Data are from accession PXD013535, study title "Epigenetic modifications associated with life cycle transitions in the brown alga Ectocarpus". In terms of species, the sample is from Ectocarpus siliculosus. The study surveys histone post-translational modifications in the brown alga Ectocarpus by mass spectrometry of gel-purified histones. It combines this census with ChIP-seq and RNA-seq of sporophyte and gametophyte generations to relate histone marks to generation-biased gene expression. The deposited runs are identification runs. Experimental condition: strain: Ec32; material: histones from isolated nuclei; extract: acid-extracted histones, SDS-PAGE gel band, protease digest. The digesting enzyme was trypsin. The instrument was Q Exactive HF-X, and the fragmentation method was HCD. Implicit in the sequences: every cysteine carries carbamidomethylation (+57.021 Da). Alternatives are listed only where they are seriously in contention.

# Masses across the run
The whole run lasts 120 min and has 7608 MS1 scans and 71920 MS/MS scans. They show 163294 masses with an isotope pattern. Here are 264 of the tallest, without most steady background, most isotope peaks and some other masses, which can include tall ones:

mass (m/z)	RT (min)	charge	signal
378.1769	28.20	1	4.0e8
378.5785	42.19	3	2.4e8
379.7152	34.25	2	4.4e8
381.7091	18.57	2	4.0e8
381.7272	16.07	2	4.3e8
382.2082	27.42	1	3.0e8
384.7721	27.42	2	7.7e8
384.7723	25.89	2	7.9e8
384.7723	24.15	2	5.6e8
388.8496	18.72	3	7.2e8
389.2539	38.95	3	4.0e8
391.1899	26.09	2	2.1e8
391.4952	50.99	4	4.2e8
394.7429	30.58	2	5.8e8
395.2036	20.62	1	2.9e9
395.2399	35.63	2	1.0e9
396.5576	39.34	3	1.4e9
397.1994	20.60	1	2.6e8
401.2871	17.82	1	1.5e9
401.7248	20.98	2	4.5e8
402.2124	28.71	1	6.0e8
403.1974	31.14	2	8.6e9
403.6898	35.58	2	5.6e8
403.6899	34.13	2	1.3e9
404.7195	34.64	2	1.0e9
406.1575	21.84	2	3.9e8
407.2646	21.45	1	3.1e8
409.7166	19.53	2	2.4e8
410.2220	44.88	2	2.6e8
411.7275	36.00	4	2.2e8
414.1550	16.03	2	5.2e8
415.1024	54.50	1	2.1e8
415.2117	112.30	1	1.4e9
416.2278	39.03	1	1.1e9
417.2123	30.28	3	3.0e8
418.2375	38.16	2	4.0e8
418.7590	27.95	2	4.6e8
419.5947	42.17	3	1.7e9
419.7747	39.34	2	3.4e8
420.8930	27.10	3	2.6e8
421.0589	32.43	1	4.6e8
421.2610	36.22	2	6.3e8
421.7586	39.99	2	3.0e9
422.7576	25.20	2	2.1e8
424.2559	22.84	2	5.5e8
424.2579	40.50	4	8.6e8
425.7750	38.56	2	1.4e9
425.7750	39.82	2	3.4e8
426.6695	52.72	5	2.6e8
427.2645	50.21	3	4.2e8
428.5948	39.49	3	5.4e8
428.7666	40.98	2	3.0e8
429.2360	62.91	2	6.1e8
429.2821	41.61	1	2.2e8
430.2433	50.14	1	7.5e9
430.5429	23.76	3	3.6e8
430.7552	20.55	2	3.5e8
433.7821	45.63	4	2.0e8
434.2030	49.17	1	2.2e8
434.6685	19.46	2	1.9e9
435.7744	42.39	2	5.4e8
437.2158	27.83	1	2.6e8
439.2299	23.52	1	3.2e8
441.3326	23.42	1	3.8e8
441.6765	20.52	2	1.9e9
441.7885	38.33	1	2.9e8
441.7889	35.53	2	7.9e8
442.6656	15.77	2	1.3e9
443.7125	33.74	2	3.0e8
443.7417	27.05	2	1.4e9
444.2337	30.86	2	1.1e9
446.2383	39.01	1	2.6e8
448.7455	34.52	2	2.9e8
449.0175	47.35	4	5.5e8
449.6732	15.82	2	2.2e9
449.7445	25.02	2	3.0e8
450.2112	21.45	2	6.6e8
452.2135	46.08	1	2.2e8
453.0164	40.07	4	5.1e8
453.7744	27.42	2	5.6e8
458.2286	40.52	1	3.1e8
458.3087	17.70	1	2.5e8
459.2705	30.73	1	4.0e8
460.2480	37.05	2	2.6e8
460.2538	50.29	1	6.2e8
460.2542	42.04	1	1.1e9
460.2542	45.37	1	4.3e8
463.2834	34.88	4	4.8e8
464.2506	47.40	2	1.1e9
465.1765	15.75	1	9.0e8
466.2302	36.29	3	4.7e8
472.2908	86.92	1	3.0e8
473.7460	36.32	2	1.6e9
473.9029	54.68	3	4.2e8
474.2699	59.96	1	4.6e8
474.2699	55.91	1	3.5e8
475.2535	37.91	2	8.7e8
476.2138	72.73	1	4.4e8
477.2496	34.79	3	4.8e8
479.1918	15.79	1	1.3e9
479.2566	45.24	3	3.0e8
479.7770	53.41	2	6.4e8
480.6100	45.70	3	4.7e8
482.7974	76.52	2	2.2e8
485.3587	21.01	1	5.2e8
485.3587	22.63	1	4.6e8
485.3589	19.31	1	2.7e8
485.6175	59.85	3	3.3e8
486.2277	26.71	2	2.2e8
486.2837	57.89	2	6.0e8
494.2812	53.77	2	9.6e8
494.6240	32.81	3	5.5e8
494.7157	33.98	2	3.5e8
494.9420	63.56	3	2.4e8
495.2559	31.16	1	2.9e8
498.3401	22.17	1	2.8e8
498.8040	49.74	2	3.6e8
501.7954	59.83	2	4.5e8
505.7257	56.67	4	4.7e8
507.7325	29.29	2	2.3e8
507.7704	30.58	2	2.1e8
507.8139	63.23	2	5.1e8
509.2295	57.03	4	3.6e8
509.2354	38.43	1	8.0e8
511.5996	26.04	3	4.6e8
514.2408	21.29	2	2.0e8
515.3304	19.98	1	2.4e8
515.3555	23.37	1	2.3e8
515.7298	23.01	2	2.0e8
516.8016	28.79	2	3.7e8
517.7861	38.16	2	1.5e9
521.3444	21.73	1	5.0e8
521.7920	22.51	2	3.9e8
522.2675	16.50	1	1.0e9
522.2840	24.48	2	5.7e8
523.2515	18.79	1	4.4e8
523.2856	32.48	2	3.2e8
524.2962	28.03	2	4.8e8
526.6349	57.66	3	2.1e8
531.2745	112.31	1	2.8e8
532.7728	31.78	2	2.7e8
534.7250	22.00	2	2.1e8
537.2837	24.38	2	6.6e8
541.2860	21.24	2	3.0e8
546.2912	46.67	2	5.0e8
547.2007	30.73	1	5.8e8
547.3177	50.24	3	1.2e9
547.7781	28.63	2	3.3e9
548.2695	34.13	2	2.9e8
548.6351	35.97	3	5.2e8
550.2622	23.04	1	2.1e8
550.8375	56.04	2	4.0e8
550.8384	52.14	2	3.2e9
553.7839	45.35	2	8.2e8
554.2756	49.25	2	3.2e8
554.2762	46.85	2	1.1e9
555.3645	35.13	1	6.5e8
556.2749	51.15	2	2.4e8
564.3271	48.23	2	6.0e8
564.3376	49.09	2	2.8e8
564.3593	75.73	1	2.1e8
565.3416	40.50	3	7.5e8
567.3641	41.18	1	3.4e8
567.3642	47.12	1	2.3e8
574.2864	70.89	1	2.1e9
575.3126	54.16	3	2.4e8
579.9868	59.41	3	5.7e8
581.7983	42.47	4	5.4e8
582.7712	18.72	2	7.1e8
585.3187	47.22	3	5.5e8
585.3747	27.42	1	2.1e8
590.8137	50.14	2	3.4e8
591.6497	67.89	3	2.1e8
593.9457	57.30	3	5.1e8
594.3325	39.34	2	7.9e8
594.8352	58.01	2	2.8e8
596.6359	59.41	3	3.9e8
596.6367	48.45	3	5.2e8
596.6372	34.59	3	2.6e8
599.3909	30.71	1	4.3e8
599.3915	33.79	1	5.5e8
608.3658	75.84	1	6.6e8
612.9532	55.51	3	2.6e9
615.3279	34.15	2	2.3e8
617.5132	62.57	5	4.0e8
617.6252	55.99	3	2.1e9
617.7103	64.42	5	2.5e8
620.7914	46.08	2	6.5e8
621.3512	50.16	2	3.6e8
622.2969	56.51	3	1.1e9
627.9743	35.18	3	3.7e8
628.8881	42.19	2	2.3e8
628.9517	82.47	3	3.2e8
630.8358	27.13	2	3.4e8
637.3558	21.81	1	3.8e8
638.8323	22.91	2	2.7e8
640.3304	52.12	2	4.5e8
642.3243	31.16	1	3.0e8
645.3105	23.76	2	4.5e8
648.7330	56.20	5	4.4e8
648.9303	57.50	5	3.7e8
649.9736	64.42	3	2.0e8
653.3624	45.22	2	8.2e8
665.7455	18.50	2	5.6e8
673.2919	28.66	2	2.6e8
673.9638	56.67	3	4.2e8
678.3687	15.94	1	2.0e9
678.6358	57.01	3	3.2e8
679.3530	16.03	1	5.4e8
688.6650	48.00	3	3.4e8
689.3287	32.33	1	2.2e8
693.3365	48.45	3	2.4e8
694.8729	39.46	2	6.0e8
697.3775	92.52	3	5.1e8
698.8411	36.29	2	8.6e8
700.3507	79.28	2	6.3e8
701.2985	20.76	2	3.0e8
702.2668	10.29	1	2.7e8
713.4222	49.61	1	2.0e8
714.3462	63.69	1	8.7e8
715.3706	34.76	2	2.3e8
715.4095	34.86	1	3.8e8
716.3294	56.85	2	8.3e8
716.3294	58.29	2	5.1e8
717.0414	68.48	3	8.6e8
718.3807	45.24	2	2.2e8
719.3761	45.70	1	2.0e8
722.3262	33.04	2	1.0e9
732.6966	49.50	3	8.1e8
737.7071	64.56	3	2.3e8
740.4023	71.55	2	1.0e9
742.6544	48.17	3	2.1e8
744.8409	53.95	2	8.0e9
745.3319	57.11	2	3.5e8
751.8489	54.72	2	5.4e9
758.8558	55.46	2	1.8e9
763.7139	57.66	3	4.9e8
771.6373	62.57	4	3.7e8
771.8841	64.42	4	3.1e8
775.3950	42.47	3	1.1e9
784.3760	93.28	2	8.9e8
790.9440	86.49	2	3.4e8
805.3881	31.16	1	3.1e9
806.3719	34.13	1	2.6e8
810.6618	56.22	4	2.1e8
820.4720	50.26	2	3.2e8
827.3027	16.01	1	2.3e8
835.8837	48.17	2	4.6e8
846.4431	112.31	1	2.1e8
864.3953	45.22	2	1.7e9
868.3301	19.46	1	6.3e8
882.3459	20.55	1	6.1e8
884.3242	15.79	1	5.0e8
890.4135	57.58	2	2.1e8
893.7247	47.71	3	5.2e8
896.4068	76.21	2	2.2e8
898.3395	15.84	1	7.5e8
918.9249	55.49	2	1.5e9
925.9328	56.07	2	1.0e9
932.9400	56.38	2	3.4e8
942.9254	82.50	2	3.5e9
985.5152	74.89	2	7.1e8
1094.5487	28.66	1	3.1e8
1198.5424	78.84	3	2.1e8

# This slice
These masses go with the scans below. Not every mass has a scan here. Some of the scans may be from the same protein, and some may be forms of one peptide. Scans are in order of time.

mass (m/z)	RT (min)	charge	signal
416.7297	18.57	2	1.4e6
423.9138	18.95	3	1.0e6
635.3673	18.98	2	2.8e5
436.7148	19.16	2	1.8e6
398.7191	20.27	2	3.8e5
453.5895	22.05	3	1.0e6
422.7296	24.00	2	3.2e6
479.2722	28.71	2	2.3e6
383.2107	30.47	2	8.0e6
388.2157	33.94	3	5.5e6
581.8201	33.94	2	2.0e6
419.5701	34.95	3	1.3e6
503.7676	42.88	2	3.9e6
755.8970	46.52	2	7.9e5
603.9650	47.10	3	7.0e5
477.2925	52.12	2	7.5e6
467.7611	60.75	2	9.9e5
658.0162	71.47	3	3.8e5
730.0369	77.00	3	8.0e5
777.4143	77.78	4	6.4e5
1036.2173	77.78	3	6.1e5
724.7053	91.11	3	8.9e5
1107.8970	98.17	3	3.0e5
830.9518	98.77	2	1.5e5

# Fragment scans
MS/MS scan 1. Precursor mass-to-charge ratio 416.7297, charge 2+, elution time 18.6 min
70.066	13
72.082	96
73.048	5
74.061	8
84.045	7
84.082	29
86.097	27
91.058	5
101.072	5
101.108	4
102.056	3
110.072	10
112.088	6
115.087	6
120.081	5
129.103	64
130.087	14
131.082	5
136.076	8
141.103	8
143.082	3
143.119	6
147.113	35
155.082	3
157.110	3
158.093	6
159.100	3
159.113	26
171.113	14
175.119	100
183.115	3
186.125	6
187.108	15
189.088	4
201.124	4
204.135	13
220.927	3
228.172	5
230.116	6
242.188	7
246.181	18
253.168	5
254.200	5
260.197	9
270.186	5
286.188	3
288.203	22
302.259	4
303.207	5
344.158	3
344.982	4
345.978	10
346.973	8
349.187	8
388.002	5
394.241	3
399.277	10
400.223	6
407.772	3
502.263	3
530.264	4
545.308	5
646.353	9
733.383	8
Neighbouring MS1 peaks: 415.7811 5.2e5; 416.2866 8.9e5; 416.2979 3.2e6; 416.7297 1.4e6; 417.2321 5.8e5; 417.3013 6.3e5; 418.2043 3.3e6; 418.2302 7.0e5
Candidate peptides:
#1 VSTQNVGK, confident
Explained peaks: 72.08 (immonium V) | 129.10 (y1-H2O) | 147.11 (y1) | 84.08 (immonium K-NH3) | 159.11 (a2) | 187.11 (b2) | 130.09 (y1-NH3) | 204.14 (y2) | 646.35 (y6) | 733.38 (y7) | 74.06 (immonium T) | 84.05 (immonium Q-NH3) | 400.22 (y4-NH3) | 186.13 (y2-H2O) | 303.21 (y3) | 101.07 (immonium Q) | 545.31 (y5) | 530.26 (b5) | 101.11 (immonium K) | 344.16 (int(TQN)) | 502.26 (a5)

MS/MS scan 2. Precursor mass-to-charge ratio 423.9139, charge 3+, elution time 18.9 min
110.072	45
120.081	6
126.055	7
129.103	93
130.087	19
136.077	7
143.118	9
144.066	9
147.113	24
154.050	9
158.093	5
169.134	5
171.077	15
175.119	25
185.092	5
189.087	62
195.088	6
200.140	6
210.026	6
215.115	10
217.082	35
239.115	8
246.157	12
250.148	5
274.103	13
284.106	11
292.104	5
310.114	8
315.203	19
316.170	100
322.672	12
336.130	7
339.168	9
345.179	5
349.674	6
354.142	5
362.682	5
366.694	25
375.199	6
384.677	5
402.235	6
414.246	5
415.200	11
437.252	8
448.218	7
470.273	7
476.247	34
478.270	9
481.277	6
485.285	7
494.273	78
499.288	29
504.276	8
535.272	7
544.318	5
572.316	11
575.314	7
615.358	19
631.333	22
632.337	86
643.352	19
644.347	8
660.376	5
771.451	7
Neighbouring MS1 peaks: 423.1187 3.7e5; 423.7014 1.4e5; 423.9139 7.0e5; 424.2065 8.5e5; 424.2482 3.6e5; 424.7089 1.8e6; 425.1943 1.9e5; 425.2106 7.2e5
Candidate peptides:
#1 RGISASAKPSPAK, confident
Explained peaks: 129.10 (y1-H2O) | 499.29 (y5) | 147.11 (y1) | 130.09 (y1-NH3) | 315.20 (y3) | 643.35 (b7) | 615.36 (a7) | 572.32 (b6) | 478.27 (b10 2+) | 771.45 (b8) | 485.29 (b5) | 481.28 (y5-H2O) | 200.14 (y2-H2O) | 402.24 (y4) | 414.25 (b4) | 250.15 (y5 2+) | 544.32 (a6)

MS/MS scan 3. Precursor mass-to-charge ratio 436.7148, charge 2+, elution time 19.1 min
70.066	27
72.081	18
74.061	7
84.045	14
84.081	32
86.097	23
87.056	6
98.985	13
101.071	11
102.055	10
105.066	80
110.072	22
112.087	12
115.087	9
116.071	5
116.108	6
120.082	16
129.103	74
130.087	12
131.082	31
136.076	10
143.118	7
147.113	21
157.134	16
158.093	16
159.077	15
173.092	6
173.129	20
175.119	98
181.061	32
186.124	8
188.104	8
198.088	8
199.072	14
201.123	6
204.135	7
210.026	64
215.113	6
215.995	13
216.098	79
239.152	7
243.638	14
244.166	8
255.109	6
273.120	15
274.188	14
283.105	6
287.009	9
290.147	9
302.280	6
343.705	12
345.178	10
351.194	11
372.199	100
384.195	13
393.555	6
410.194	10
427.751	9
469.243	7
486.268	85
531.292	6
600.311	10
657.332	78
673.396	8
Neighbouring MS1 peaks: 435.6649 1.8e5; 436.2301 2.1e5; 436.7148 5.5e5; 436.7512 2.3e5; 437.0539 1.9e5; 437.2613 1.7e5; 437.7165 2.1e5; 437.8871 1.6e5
Candidate peptides:
#1 SQGNPVDR, confident
Explained peaks: 175.12 (y1) | 486.27 (y4) | 216.10 (b2) | 657.33 (y6) | 70.07 (immonium P) | 72.08 (immonium V) | 158.09 (y1-NH3) | 273.12 (b3) | 199.07 (b2-NH3) | 84.05 (immonium Q-NH3) | 243.64 (y4 2+) | 384.20 (y7-H2O 2+) | 112.09 (immonium R-NH3) | 101.07 (immonium Q) | 600.31 (y5) | 290.15 (y2) | 188.10 (a2) | 198.09 (b2-H2O) | 469.24 (y4-NH3) | 255.11 (b3-H2O) | 87.06 (immonium N)

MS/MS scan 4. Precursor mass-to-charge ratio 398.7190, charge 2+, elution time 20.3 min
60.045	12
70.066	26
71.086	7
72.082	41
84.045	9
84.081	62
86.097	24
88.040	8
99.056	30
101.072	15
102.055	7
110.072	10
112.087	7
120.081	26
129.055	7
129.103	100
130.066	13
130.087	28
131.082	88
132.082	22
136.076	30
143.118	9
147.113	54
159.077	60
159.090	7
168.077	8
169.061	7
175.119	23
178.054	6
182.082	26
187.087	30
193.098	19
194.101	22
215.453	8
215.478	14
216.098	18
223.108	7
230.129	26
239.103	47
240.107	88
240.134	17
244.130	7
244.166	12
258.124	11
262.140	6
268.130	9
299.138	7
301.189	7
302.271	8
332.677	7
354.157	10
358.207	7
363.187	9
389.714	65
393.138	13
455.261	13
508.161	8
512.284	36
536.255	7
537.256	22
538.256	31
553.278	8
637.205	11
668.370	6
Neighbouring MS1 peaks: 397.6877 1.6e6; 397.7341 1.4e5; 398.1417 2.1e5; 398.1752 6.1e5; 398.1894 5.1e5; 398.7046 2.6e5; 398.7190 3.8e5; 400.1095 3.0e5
Candidate peptides:
#1 QGVGPGGPK, confident
Explained peaks: 129.10 (y1-H2O) | 389.71 (prec-H2O 2+) | 84.08 (immonium K-NH3) | 147.11 (y1) | 72.08 (immonium V) | 512.28 (y6) | 130.09 (y1-NH3) | 70.07 (immonium P) | 101.07 (a1) | 455.26 (y5) | 244.17 (y2) | 84.05 (immonium Q-NH3) | 268.13 (b3-NH3) | 168.08 (b2-H2O) | 553.28 (b7) | 169.06 (b2-NH3) | 536.26 (b7-NH3) | 301.19 (y3) | 358.21 (y4) | 668.37 (y8)

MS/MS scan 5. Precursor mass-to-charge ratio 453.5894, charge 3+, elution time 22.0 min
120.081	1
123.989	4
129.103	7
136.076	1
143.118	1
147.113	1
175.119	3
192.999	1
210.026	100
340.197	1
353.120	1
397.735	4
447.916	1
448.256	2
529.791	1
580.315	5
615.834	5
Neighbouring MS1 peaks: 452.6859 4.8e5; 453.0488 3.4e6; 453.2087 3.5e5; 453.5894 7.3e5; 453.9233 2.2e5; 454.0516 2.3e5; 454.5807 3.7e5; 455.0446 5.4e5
Candidate peptides:
#1 KATYTPPAPTRR, confident
Explained peaks: 615.83 (y11 2+) | 580.32 (y10 2+) | 397.74 (y7 2+) | 175.12 (y1) | 448.26 (y8 2+) | 136.08 (immonium Y) | 529.79 (y9 2+) | 447.92 (prec-NH3 3+)

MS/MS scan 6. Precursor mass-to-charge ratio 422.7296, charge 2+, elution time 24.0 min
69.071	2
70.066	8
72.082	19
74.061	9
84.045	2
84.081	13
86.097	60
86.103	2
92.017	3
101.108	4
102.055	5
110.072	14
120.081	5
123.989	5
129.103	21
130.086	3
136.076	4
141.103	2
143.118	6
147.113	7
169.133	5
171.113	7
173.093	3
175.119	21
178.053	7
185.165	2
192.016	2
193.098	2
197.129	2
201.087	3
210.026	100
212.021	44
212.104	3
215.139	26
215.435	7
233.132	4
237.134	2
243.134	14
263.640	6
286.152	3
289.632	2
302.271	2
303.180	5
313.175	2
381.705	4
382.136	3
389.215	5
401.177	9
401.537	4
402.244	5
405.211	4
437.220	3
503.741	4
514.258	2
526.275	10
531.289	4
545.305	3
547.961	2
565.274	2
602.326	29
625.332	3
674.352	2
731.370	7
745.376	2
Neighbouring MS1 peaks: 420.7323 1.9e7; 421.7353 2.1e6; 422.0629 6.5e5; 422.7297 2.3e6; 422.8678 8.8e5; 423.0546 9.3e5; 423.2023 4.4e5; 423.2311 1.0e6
Candidate peptides:
#1 IEAEVQR, probable
Explained peaks: 86.10 (immonium L/I) | 602.33 (y5) | 215.14 (a2) | 175.12 (y1) | 72.08 (immonium V) | 243.13 (b2) | 731.37 (y6) | 303.18 (y2) | 102.06 (immonium E) | 402.24 (y3) | 531.29 (y4) | 286.15 (y2-NH3) | 514.26 (y4-NH3) | 84.05 (immonium E-H2O)

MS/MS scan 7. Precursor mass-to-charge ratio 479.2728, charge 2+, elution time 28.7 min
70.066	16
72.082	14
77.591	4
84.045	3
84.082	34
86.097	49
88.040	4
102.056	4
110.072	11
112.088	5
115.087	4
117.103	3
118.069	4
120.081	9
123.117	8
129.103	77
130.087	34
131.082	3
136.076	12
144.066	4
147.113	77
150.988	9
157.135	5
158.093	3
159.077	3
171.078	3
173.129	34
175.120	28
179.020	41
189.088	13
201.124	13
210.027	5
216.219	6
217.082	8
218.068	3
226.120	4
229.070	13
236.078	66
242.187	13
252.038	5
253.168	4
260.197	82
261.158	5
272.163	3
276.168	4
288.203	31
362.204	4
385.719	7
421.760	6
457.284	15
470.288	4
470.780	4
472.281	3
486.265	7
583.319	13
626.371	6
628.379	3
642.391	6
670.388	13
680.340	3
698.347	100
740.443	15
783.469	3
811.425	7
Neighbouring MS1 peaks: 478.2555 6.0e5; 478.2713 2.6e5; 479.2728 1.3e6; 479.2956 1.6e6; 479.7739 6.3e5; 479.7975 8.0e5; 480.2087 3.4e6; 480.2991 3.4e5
Candidate peptides:
#1 DTIRPDIK, confident
Explained peaks: 698.35 (b6) | 260.20 (y2) | 147.11 (y1) | 129.10 (y1-H2O) | 86.10 (immonium L/I) | 130.09 (y1-NH3) | 84.08 (immonium K-NH3) | 70.07 (immonium P) | 583.32 (b5) | 189.09 (a2) | 242.19 (y2-H2O) | 217.08 (b2) | 486.27 (b4) | 811.43 (b7) | 421.76 (y7 2+) | 112.09 (immonium R-NH3) | 88.04 (a1) | 680.34 (b6-H2O) | 472.28 (y4) | 628.38 (y5)

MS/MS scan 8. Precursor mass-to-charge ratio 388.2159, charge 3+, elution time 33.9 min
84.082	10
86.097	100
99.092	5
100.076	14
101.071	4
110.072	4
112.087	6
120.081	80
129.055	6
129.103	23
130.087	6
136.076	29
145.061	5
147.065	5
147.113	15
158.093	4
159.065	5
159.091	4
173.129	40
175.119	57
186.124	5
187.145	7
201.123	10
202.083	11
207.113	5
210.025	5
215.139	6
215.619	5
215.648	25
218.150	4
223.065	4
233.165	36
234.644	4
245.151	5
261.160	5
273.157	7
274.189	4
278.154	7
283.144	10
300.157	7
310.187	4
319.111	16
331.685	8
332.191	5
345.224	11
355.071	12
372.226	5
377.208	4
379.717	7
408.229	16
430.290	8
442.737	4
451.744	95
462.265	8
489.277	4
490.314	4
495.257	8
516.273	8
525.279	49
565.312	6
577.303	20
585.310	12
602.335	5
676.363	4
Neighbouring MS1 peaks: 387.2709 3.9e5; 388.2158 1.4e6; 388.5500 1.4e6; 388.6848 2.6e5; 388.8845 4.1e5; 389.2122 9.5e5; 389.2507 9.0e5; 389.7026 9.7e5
Candidate peptides:
#1 IFSGGVGDVRR, confident
Explained peaks: 86.10 (immonium L/I) | 451.74 (y9 2+) | 120.08 (immonium F) | 175.12 (y1) | 525.28 (y10 2+) | 233.17 (a2) | 215.65 (y3 2+) | 408.23 (y8 2+) | 585.31 (y5-NH3) | 202.08 (int(SGG)) | 430.29 (y3) | 516.27 (y10-H2O 2+) | 379.72 (y7 2+) | 112.09 (immonium R-NH3) | 261.16 (b2) | 145.06 (int(SG)) | 602.34 (y5) | 158.09 (y1-NH3) | 442.74 (y9-H2O 2+)

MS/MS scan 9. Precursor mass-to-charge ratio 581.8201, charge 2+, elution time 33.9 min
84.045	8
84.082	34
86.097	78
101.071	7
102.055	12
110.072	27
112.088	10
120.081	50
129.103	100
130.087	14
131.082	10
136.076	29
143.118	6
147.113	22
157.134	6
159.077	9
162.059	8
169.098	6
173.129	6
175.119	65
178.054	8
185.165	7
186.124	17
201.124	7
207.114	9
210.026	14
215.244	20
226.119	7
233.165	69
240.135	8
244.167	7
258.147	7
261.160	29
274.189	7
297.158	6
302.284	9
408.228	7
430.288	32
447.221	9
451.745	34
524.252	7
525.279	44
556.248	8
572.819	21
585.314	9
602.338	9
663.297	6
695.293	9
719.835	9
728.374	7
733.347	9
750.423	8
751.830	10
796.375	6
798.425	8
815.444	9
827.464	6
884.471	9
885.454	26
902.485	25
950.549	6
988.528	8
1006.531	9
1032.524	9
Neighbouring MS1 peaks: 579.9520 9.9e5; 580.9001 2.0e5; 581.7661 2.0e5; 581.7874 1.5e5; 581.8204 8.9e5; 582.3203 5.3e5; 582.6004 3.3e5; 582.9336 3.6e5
The same neutral mass as scan 8, at another charge and at about the same time. Recurring here: scan 8's b2, y1, y3, y5, y8 2+, y9 2+ and y10 2+.
Candidate peptides:
#1 IFSGGVGDVRR, confident
Explained peaks: 86.10 (immonium L/I) | 233.17 (a2) | 175.12 (y1) | 120.08 (immonium F) | 525.28 (y10 2+) | 451.75 (y9 2+) | 430.29 (y3) | 261.16 (b2) | 885.45 (y9-NH3) | 902.49 (y9) | 572.82 (prec-H2O 2+) | 112.09 (immonium R-NH3) | 884.47 (y9-H2O) | 585.31 (y5-NH3) | 602.34 (y5) | 815.44 (y8) | 1032.52 (y10-NH3) | 733.35 (b8) | 988.53 (b10) | 798.43 (y8-NH3) | 408.23 (y8 2+)

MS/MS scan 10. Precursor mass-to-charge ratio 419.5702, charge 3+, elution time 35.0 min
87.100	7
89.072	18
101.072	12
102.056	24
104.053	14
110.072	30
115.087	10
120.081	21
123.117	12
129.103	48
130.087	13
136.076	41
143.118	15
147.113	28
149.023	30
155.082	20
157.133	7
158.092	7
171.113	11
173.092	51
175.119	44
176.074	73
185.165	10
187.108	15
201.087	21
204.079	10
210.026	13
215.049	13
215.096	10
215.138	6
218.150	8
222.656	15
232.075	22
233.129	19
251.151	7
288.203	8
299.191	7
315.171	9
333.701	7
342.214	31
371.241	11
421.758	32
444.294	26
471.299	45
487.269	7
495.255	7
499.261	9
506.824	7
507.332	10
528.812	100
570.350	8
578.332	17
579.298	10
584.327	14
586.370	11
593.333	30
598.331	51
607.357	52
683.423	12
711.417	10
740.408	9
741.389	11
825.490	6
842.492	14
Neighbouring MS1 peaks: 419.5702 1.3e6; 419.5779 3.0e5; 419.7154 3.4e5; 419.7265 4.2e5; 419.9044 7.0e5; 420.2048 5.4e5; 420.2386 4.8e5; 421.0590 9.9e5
Candidate peptides:
#1 AEDVTTLRPVR, confident
Explained peaks: 528.81 (y9 2+) | 173.09 (a2) | 471.30 (y8 2+) | 175.12 (y1) | 593.33 (y10 2+) | 102.06 (immonium E) | 201.09 (b2) | 584.33 (y10-H2O 2+) | 371.24 (y3) | 158.09 (y1-NH3) | 825.49 (y7-NH3)

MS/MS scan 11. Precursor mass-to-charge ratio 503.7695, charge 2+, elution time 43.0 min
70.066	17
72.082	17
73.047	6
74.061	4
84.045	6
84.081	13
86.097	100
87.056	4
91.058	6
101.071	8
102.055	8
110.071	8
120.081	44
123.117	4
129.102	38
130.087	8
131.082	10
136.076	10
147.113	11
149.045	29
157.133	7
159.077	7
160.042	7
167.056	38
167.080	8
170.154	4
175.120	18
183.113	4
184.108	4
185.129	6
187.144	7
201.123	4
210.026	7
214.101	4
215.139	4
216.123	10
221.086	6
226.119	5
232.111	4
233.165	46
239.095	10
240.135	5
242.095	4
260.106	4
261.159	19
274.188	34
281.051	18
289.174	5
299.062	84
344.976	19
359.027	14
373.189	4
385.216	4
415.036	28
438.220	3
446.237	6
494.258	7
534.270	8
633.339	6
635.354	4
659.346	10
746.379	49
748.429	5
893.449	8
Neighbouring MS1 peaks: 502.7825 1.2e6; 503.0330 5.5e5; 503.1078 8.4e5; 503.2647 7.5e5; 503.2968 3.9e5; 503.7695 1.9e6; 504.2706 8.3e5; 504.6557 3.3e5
Relative to scan 9, this peptide measures about 156.10 Da lighter. Shared peaks include scan 9's b2 and y1. Shifted by that mass: scan 9's y3 to 274.19 (y2 here), y5 to 446.24 (y4 here), y8 to 659.35 (y7 here), y9 to 746.38 (y8 here).
Candidate peptides:
#1 IFSGGVGDVR, confident
Explained peaks: 86.10 (immonium L/I) | 746.38 (y8) | 233.17 (a2) | 120.08 (immonium F) | 274.19 (y2) | 261.16 (b2) | 175.12 (y1) | 72.08 (immonium V) | 659.35 (y7) | 893.45 (y9) | 446.24 (y4) | 438.22 (y9-H2O 2+)

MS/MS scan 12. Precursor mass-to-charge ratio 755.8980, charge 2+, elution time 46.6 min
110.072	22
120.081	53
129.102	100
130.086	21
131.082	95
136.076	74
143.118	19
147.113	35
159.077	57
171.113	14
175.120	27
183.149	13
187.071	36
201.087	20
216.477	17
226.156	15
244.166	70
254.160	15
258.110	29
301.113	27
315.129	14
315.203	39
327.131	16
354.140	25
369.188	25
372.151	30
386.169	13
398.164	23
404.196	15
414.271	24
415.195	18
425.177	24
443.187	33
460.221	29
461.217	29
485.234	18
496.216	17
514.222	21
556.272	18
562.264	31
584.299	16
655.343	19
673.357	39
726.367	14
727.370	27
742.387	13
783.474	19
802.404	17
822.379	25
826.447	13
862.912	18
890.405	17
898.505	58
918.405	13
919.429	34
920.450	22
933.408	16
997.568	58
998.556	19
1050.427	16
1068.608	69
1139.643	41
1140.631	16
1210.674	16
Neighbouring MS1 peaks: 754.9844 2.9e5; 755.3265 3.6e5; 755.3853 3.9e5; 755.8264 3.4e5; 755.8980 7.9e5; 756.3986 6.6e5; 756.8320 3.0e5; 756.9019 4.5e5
Candidate peptides:
#1 GGGEAAAVDAQAVVAPK, confident
Explained peaks: 129.10 (y1-H2O) | 244.17 (y2) | 1068.61 (y11) | 898.51 (y9) | 997.57 (y10) | 1139.64 (y12) | 315.20 (y3) | 147.11 (y1) | 443.19 (b6) | 372.15 (b5) | 258.11 (int(GEA)) | 301.11 (b4) | 354.14 (b5-H2O) | 425.18 (b6-H2O) | 414.27 (y4) | 514.22 (b7) | 130.09 (y1-NH3) | 783.47 (y8) | 415.20 (a6) | 496.22 (b7-H2O) | 1210.67 (y13) | 226.16 (y2-H2O) | 315.13 (int(DAQ)) | 386.17 (int(DAQA))

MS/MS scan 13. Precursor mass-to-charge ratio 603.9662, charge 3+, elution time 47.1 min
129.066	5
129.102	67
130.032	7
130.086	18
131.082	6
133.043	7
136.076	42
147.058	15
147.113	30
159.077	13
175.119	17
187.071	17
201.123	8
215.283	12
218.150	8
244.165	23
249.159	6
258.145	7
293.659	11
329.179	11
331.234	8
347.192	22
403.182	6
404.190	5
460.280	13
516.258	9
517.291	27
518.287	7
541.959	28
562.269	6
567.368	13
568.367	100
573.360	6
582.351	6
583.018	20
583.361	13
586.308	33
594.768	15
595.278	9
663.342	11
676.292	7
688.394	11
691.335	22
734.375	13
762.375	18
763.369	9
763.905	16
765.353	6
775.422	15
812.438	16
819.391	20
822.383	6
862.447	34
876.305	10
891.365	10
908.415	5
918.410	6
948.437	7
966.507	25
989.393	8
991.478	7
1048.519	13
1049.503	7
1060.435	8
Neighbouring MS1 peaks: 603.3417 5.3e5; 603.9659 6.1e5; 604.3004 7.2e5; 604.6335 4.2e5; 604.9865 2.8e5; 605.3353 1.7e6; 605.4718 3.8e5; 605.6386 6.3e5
Candidate peptides:
#1 R(me)VGFGCAGESSDLIAEK, confident
Explained peaks: 129.10 (y1-H2O) | 862.45 (y8) | 147.11 (y1) | 691.34 (b6) | 347.19 (y3) | 819.39 (b8) | 130.09 (y1-NH3) | 762.38 (b7) | 775.42 (y7) | 734.38 (a7) | 1048.52 (y10) | 460.28 (y4) | 663.34 (a6) | 329.18 (y3-H2O) | 688.39 (y6) | 948.44 (b9) | 133.04 (immonium C(cam)) | 258.15 (y2-H2O) | 573.36 (y5) | 403.18 (int(SSDL))

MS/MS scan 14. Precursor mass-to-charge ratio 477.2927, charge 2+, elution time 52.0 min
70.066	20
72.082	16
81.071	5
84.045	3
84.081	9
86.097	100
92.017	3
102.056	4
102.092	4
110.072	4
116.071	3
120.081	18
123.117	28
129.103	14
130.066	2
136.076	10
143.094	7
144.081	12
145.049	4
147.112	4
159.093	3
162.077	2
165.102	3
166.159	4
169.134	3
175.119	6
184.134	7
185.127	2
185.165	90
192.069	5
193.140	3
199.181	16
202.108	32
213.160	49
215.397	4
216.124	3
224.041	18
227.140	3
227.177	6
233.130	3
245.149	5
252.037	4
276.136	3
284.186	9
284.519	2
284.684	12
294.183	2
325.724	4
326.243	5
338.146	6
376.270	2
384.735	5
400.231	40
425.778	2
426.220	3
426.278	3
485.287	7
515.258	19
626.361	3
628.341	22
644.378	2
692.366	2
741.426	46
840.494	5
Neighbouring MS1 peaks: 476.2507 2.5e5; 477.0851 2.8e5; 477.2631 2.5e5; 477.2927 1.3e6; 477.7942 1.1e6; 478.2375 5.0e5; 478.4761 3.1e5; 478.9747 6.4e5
Candidate peptides:
#1 IVLLDQRP, confident
Explained peaks: 86.10 (immonium L/I) | 185.17 (a2) | 213.16 (b2) | 741.43 (y6) | 400.23 (y3) | 628.34 (y5) | 70.07 (immonium P) | 515.26 (y4) | 199.18 (int(LL-CO)) | 72.08 (immonium V) | 227.18 (int(LL)) | 840.49 (y7) | 326.24 (b3) | 84.05 (immonium Q-NH3) | 116.07 (y1)

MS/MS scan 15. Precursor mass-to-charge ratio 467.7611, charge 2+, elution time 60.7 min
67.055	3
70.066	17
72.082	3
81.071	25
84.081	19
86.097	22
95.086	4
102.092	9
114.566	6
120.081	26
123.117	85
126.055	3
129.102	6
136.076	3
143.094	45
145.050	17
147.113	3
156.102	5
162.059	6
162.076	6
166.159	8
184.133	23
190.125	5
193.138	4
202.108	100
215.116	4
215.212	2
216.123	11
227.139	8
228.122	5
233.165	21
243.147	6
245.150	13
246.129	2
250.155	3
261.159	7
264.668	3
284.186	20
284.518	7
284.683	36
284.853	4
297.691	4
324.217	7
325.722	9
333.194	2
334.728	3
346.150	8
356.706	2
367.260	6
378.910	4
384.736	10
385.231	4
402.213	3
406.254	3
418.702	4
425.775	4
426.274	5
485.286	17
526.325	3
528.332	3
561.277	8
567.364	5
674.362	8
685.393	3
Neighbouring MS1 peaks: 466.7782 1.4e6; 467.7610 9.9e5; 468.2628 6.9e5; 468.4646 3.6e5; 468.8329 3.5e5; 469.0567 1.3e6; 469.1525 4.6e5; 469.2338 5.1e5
Candidate peptides:
#1 FLIGGNWK, probable
Explained peaks: 120.08 (immonium F) | 86.10 (immonium L/I) | 233.17 (a2) | 84.08 (immonium K-NH3) | 674.36 (y6) | 561.28 (y5) | 261.16 (b2) | 243.15 (b2-H2O) | 129.10 (y1-H2O) | 147.11 (y1) | 333.19 (y2)

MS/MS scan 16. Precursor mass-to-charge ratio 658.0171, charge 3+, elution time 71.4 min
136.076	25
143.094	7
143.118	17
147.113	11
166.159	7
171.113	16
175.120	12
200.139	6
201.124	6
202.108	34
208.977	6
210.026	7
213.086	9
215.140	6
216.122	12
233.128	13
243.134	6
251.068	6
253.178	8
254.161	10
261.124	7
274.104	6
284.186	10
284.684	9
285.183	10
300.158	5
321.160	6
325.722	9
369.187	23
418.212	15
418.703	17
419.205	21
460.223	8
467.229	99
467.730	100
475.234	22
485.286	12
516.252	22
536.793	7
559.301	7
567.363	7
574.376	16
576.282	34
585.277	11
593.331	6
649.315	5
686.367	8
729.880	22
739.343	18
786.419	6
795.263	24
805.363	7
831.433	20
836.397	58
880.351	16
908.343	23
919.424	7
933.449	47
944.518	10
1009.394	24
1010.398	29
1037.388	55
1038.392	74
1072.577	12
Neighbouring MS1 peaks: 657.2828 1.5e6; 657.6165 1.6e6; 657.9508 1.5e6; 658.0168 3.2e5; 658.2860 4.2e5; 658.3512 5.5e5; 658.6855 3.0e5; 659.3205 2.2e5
Candidate peptides:
#1 GLETLSGELGALGEAAKAER, probable
Explained peaks: 729.88 (y15 2+) | 831.43 (y8) | 143.12 (a2) | 171.11 (b2) | 1072.58 (y11) | 175.12 (y1) | 485.29 (y4-H2O) | 944.52 (y9) | 686.37 (y14 2+) | 536.79 (y11 2+) | 786.42 (y16 2+) | 593.33 (y12 2+) | 300.16 (b3)

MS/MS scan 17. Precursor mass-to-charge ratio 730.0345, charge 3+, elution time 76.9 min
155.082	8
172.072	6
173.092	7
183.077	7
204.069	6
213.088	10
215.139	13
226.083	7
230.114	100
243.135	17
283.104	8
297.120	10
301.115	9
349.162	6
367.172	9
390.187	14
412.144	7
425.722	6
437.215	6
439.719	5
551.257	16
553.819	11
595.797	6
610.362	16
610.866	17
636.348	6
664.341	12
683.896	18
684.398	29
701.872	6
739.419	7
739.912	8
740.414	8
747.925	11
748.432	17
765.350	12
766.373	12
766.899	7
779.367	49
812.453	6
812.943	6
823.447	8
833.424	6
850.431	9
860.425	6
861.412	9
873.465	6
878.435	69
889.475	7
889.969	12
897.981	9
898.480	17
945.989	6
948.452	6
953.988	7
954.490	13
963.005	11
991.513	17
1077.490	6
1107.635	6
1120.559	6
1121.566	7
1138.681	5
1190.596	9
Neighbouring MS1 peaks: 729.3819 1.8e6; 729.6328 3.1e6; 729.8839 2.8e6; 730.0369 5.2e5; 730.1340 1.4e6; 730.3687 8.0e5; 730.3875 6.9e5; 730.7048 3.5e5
Candidate peptides:
#1 EANQTLELVLEDHM(ox)AAFLK, probable
Explained peaks: 297.12 (b3-H2O) | 1190.60 (y10) | 173.09 (a2) | 183.08 (b2-H2O) | 873.47 (y15 2+) | 833.42 (y7) | 701.87 (y12 2+) | 948.45 (y8) | 595.80 (y10 2+) | 1077.49 (y9)

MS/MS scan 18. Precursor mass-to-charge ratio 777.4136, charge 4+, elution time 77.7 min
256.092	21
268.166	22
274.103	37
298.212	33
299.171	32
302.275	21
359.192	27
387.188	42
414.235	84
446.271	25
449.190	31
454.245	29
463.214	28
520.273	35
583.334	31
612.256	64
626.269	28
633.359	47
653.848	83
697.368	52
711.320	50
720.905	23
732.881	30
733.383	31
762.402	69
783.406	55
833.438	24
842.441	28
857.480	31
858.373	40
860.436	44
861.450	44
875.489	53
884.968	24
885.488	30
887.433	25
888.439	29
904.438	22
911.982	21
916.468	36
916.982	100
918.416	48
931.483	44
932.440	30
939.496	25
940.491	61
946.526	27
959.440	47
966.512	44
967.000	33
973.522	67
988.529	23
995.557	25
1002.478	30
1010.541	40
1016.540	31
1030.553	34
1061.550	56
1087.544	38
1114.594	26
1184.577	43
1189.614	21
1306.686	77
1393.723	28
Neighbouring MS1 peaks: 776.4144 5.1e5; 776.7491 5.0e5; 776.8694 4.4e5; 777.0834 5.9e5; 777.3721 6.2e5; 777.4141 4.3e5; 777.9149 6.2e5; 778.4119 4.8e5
Candidate peptides:
#1 VVVAYEPVWAIGTGVTASPAQAQEVHSAIR, probable
Explained peaks: 653.85 (y12 2+) | 1306.69 (y12) | 940.49 (y19 2+) | 783.41 (y15 2+) | 697.37 (y13 2+) | 931.48 (y19-H2O 2+) | 861.45 (y17 2+) | 1010.54 (y9) | 298.21 (b3) | 583.33 (y5) | 733.38 (y14 2+ M+1) | 857.48 (b8) | 732.88 (y14 2+) | 454.25 (int(PVWA)) | 1393.72 (y13) | 359.19 (int(TGVT)) | 1114.59 (b10) | 939.50 (y8) | 446.27 (y4) | 988.53 (y20-NH3 2+) | 911.98 (y18 2+)
Likely interfering peptide: GTDLIIRNM(ox)LQDALELSQASK, 3+, precursor 778.08. Ions: 274.10 (b3) | 387.19 (b4) | 520.27 (y5) | 633.36 (y6) | 762.40 (y7) | 875.49 (y8) | 946.53 (y9) | 1061.55 (y10) | 1189.61 (y11)

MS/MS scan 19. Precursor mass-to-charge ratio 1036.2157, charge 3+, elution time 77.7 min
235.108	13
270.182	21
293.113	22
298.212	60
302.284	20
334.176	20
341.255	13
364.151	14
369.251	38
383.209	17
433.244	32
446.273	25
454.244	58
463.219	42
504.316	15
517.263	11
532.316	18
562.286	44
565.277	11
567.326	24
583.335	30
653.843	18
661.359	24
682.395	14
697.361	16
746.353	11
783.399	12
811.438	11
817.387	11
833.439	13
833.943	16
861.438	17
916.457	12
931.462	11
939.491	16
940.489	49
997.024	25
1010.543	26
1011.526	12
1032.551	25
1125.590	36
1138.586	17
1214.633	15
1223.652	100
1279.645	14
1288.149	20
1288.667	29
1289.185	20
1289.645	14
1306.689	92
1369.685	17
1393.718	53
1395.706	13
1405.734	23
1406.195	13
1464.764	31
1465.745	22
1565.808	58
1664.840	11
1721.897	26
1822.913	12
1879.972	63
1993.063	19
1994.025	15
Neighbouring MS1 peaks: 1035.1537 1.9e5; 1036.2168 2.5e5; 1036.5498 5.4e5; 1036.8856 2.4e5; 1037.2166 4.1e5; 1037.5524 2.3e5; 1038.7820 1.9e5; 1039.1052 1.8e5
Same neutral mass as scan 18, in a different charge state and at about the same time. Recurring here: scan 18's y9, y12, y12 2+, y13, y13 2+, y15 2+, y17 2+ and y19 2+.
Candidate peptides:
#1 VVVAYEPVWAIGTGVTASPAQAQEVHSAIR, confident
Explained peaks: 1223.65 (y24 2+) | 1306.69 (y12) | 1879.97 (y19) | 298.21 (b3) | 454.24 (int(PVWA)) | 1565.81 (y15) | 1393.72 (y13) | 940.49 (y19 2+) | 463.22 (int(VAYE)) | 369.25 (b4) | 1125.59 (y22 2+) | 433.24 (int(VVAY)) | 1464.76 (y14) | 583.34 (y5) | 1288.67 (y12-H2O) | 1010.54 (y9) | 1721.90 (y17) | 997.02 (y20 2+) | 446.27 (y4) | 1032.55 (y21 2+) | 661.36 (b6) | 567.33 (int(PVWAI)) | 293.11 (int(YE)) | 270.18 (int(VVA)) | 1288.15 (y25 2+) | 334.18 (int(VAY)) | 1993.06 (y20) | 653.84 (y12 2+) | 532.32 (b5) | 383.21 (int(PVW)) | 861.44 (y17 2+) | 1138.59 (y10) | 1369.69 (y26 2+) | 939.49 (y8) | 697.36 (y13 2+) | 504.32 (a5) | 1214.63 (y24-H2O 2+) | 1289.65 (y12-NH3) | 682.40 (y6) | 1279.65 (y25-NH3 2+) | 364.15 (int(AYE)) | 341.26 (a4) | 235.11 (int(AY)) | 783.40 (y15 2+) | 1822.91 (y18) | 811.44 (y7) | 931.46 (y19-H2O 2+) | 1664.84 (y16)

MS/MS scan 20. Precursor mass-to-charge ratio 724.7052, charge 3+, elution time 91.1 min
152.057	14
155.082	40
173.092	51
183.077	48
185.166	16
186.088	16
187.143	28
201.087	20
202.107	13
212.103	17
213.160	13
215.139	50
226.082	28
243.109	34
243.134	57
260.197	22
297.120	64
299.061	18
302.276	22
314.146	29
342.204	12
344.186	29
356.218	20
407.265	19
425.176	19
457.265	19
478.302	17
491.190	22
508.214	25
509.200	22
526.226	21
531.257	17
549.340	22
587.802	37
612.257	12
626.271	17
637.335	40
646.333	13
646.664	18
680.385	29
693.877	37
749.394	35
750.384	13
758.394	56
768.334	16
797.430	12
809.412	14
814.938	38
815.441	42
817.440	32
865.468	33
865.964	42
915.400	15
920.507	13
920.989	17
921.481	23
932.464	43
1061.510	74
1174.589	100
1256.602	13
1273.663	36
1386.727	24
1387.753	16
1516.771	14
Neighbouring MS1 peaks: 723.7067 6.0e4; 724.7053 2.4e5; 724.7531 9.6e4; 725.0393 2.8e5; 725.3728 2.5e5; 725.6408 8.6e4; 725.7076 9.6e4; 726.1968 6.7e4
Compared with scan 17, this peptide measures about 15.99 Da lighter. Moved by the same mass, divided by the ion's charge: that scan's y7 to 817.44, y8 to 932.46, y9 to 1061.51, y10 to 1174.59, y10 2+ to 587.80.
Candidate peptides:
#1 EANQTLELVLEDHMAAFLK, confident
Explained peaks: 1174.59 (y10) | 1061.51 (y9) | 297.12 (b3-H2O) | 243.13 (int(LE)) | 758.39 (y13 2+) | 173.09 (a2) | 215.14 (int(TL)) | 183.08 (b2-H2O) | 932.46 (y8) | 815.44 (y14 2+ M+1) | 865.96 (y15 2+ M+1) | 637.34 (y11 2+) | 814.94 (y14 2+) | 693.88 (y12 2+) | 587.80 (y10 2+) | 1273.66 (y11) | 749.39 (y13-H2O 2+) | 243.11 (int(NQ)) | 865.47 (y15 2+) | 817.44 (y7) | 680.39 (y6) | 314.15 (int(ANQ)) | 187.14 (int(TL-CO)) | 260.20 (y2) | 549.34 (y5) | 526.23 (b5-H2O) | 201.09 (b2) | 356.22 (int(LEL)) | 407.27 (y3) | 425.18 (b4-H2O) | 457.27 (int(TLEL)) | 920.99 (y16-NH3 2+) | 478.30 (y4) | 531.26 (y9 2+) | 185.17 (int(LV-CO)) | 186.09 (int(AN)) | 213.16 (int(LV)) | 342.20 (int(ELV))

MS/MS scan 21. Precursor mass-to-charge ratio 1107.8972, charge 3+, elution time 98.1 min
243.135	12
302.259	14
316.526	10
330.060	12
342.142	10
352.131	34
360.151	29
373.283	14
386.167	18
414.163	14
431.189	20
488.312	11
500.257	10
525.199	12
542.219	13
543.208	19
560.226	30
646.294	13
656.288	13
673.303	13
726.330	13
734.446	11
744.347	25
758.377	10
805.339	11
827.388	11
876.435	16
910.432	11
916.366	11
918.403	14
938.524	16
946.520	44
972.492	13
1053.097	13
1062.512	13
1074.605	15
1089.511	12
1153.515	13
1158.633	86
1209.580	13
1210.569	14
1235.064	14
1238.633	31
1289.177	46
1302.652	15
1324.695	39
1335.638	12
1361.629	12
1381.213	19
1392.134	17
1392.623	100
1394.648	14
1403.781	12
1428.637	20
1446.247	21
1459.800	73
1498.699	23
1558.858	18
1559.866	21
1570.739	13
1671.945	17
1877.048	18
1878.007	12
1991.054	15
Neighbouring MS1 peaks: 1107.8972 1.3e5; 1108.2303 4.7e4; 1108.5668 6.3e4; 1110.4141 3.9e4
Candidate peptides:
#1 SSNAAELATCPDIDGFLVGGASLKPDFVDIIK at M+1, confident
Explained peaks: 1158.63 (y22 2+) | 1459.80 (y14) | 1289.18 (y24 2+) | 946.52 (y8) | 1324.70 (y25 2+) | 1238.63 (y23 2+) | 560.23 (b6) | 360.15 (b4) | 744.35 (b8) | 1559.87 (y15 M+1) | 431.19 (b5) | 543.21 (b6-NH3) | 1381.21 (y26 2+) | 1558.86 (y15) | 386.17 (int(NAAE)) | 1671.95 (y16) | 938.52 (y18 2+) | 1074.61 (y9) | 1991.05 (y19) | 373.28 (y3) | 414.16 (b5-NH3) | 542.22 (b6-H2O) | 673.30 (b7) | 656.29 (b7-NH3) | 726.33 (b8-H2O) | 827.39 (b9-H2O) | 734.45 (y6) | 488.31 (y4) | 342.14 (b4-H2O)

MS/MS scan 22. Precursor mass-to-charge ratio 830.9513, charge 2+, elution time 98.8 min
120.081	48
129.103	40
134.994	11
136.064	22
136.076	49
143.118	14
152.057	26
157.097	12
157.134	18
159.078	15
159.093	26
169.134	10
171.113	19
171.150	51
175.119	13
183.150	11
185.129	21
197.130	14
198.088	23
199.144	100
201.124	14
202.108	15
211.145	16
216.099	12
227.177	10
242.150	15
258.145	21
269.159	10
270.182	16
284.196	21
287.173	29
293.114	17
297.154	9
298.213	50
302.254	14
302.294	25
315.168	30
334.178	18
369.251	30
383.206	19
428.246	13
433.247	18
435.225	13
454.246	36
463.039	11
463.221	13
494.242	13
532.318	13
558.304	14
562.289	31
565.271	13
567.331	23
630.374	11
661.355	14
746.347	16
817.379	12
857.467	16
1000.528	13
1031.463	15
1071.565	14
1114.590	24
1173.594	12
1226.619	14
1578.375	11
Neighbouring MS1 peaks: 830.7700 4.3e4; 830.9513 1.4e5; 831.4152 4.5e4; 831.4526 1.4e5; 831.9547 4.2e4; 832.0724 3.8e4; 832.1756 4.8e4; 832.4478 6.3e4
Compared with scan 19, the neutral mass is about 1445.74 Da lighter. The peaks in common include that scan's b3, b4, b5 and b6.
Candidate peptides:
#1 VVVAYEPVWAIGTGVT, likely
Explained peaks: 199.14 (b2) | 171.15 (a2) | 298.21 (b3) | 136.08 (immonium Y) | 454.25 (int(PVWA)) | 369.25 (b4) | 315.17 (int(GTGV)) | 159.09 (immonium W) | 1114.59 (b10) | 567.33 (int(PVWAI)) | 198.09 (int(GTG-H2O)) | 258.15 (y3-H2O) | 383.21 (int(PVW)) | 433.25 (int(VVAY)) | 334.18 (int(VAY)) | 857.47 (b8) | 270.18 (int(VVA)) | 242.15 (int(AIG)) | 661.36 (b6) | 201.12 (y2-H2O) | 532.32 (b5) | 463.22 (int(VAYE)) | 216.10 (int(GTG))

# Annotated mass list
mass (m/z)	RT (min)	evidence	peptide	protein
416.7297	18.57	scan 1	VSTQNVGK	TPI
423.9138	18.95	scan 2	RGISASAKPSPAK	Uncharacterized protein (D7FM50)
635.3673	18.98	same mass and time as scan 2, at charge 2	RGISASAKPSPAK	Uncharacterized protein (D7FM50)
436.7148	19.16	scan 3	SQGNPVDR	Uncharacterized protein (D7FM50)
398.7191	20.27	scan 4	QGVGPGGPK	Uncharacterized protein (D7FM50)
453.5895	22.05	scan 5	KATYTPPAPTRR	Uncharacterized protein (D7FM50)
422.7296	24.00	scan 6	IEAEVQR	Uncharacterized protein (D7FM50)
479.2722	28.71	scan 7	DTIRPDIK	TPI
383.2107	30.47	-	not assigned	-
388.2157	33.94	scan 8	IFSGGVGDVRR	Uncharacterized protein (D7FM50)
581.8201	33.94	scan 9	IFSGGVGDVRR	Uncharacterized protein (D7FM50)
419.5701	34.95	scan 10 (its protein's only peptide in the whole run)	AEDVTTLRPVR	Guanylate kinase-like domain-containing protein (D7G6A9) (rests on one peptide)
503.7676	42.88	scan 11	IFSGGVGDVR	Uncharacterized protein (D7FM50)
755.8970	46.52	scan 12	GGGEAAAVDAQAVVAPK	Uncharacterized protein (D7FM50)
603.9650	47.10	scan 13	R(me)VGFGCAGESSDLIAEK	TPI
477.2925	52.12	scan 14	IVLLDQRP	Uncharacterized protein (D7FM50)
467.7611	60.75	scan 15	FLIGGNWK	TPI
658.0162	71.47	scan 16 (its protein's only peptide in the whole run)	GLETLSGELGALGEAAKAER	Uncharacterized protein (D8LD84) (rests on one peptide)
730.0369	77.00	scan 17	EANQTLELVLEDHM(ox)AAFLK	TPI
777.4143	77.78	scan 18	VVVAYEPVWAIGTGVTASPAQAQEVHSAIR	TPI
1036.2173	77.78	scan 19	VVVAYEPVWAIGTGVTASPAQAQEVHSAIR	TPI
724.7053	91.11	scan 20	EANQTLELVLEDHMAAFLK	TPI
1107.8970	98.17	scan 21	SSNAAELATCPDIDGFLVGGASLKPDFVDIIK at M+1	TPI
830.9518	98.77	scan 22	VVVAYEPVWAIGTGVT (uncertain)	TPI, if the peptide is right

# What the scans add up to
- Scans 1, 7, 13, 15, 17, 18, 19, 20 and 21: 7 peptides of Triosephosphate isomerase (TPI, D7G091). These scans cover residues 5-12, 53-68, 100-116, 139-157, 167-196 and 221-252 of its 257 residues. Scan 22 may belong here too.
- Scans 2, 3, 4, 5, 6, 8, 9, 11, 12 and 14: 9 peptides of Uncharacterized protein (Esi_0163_0073, D7FM50). These scans cover residues 73-92, 158-166, 213-229, 338-360, 369-376 and 425-432 of its 432 residues.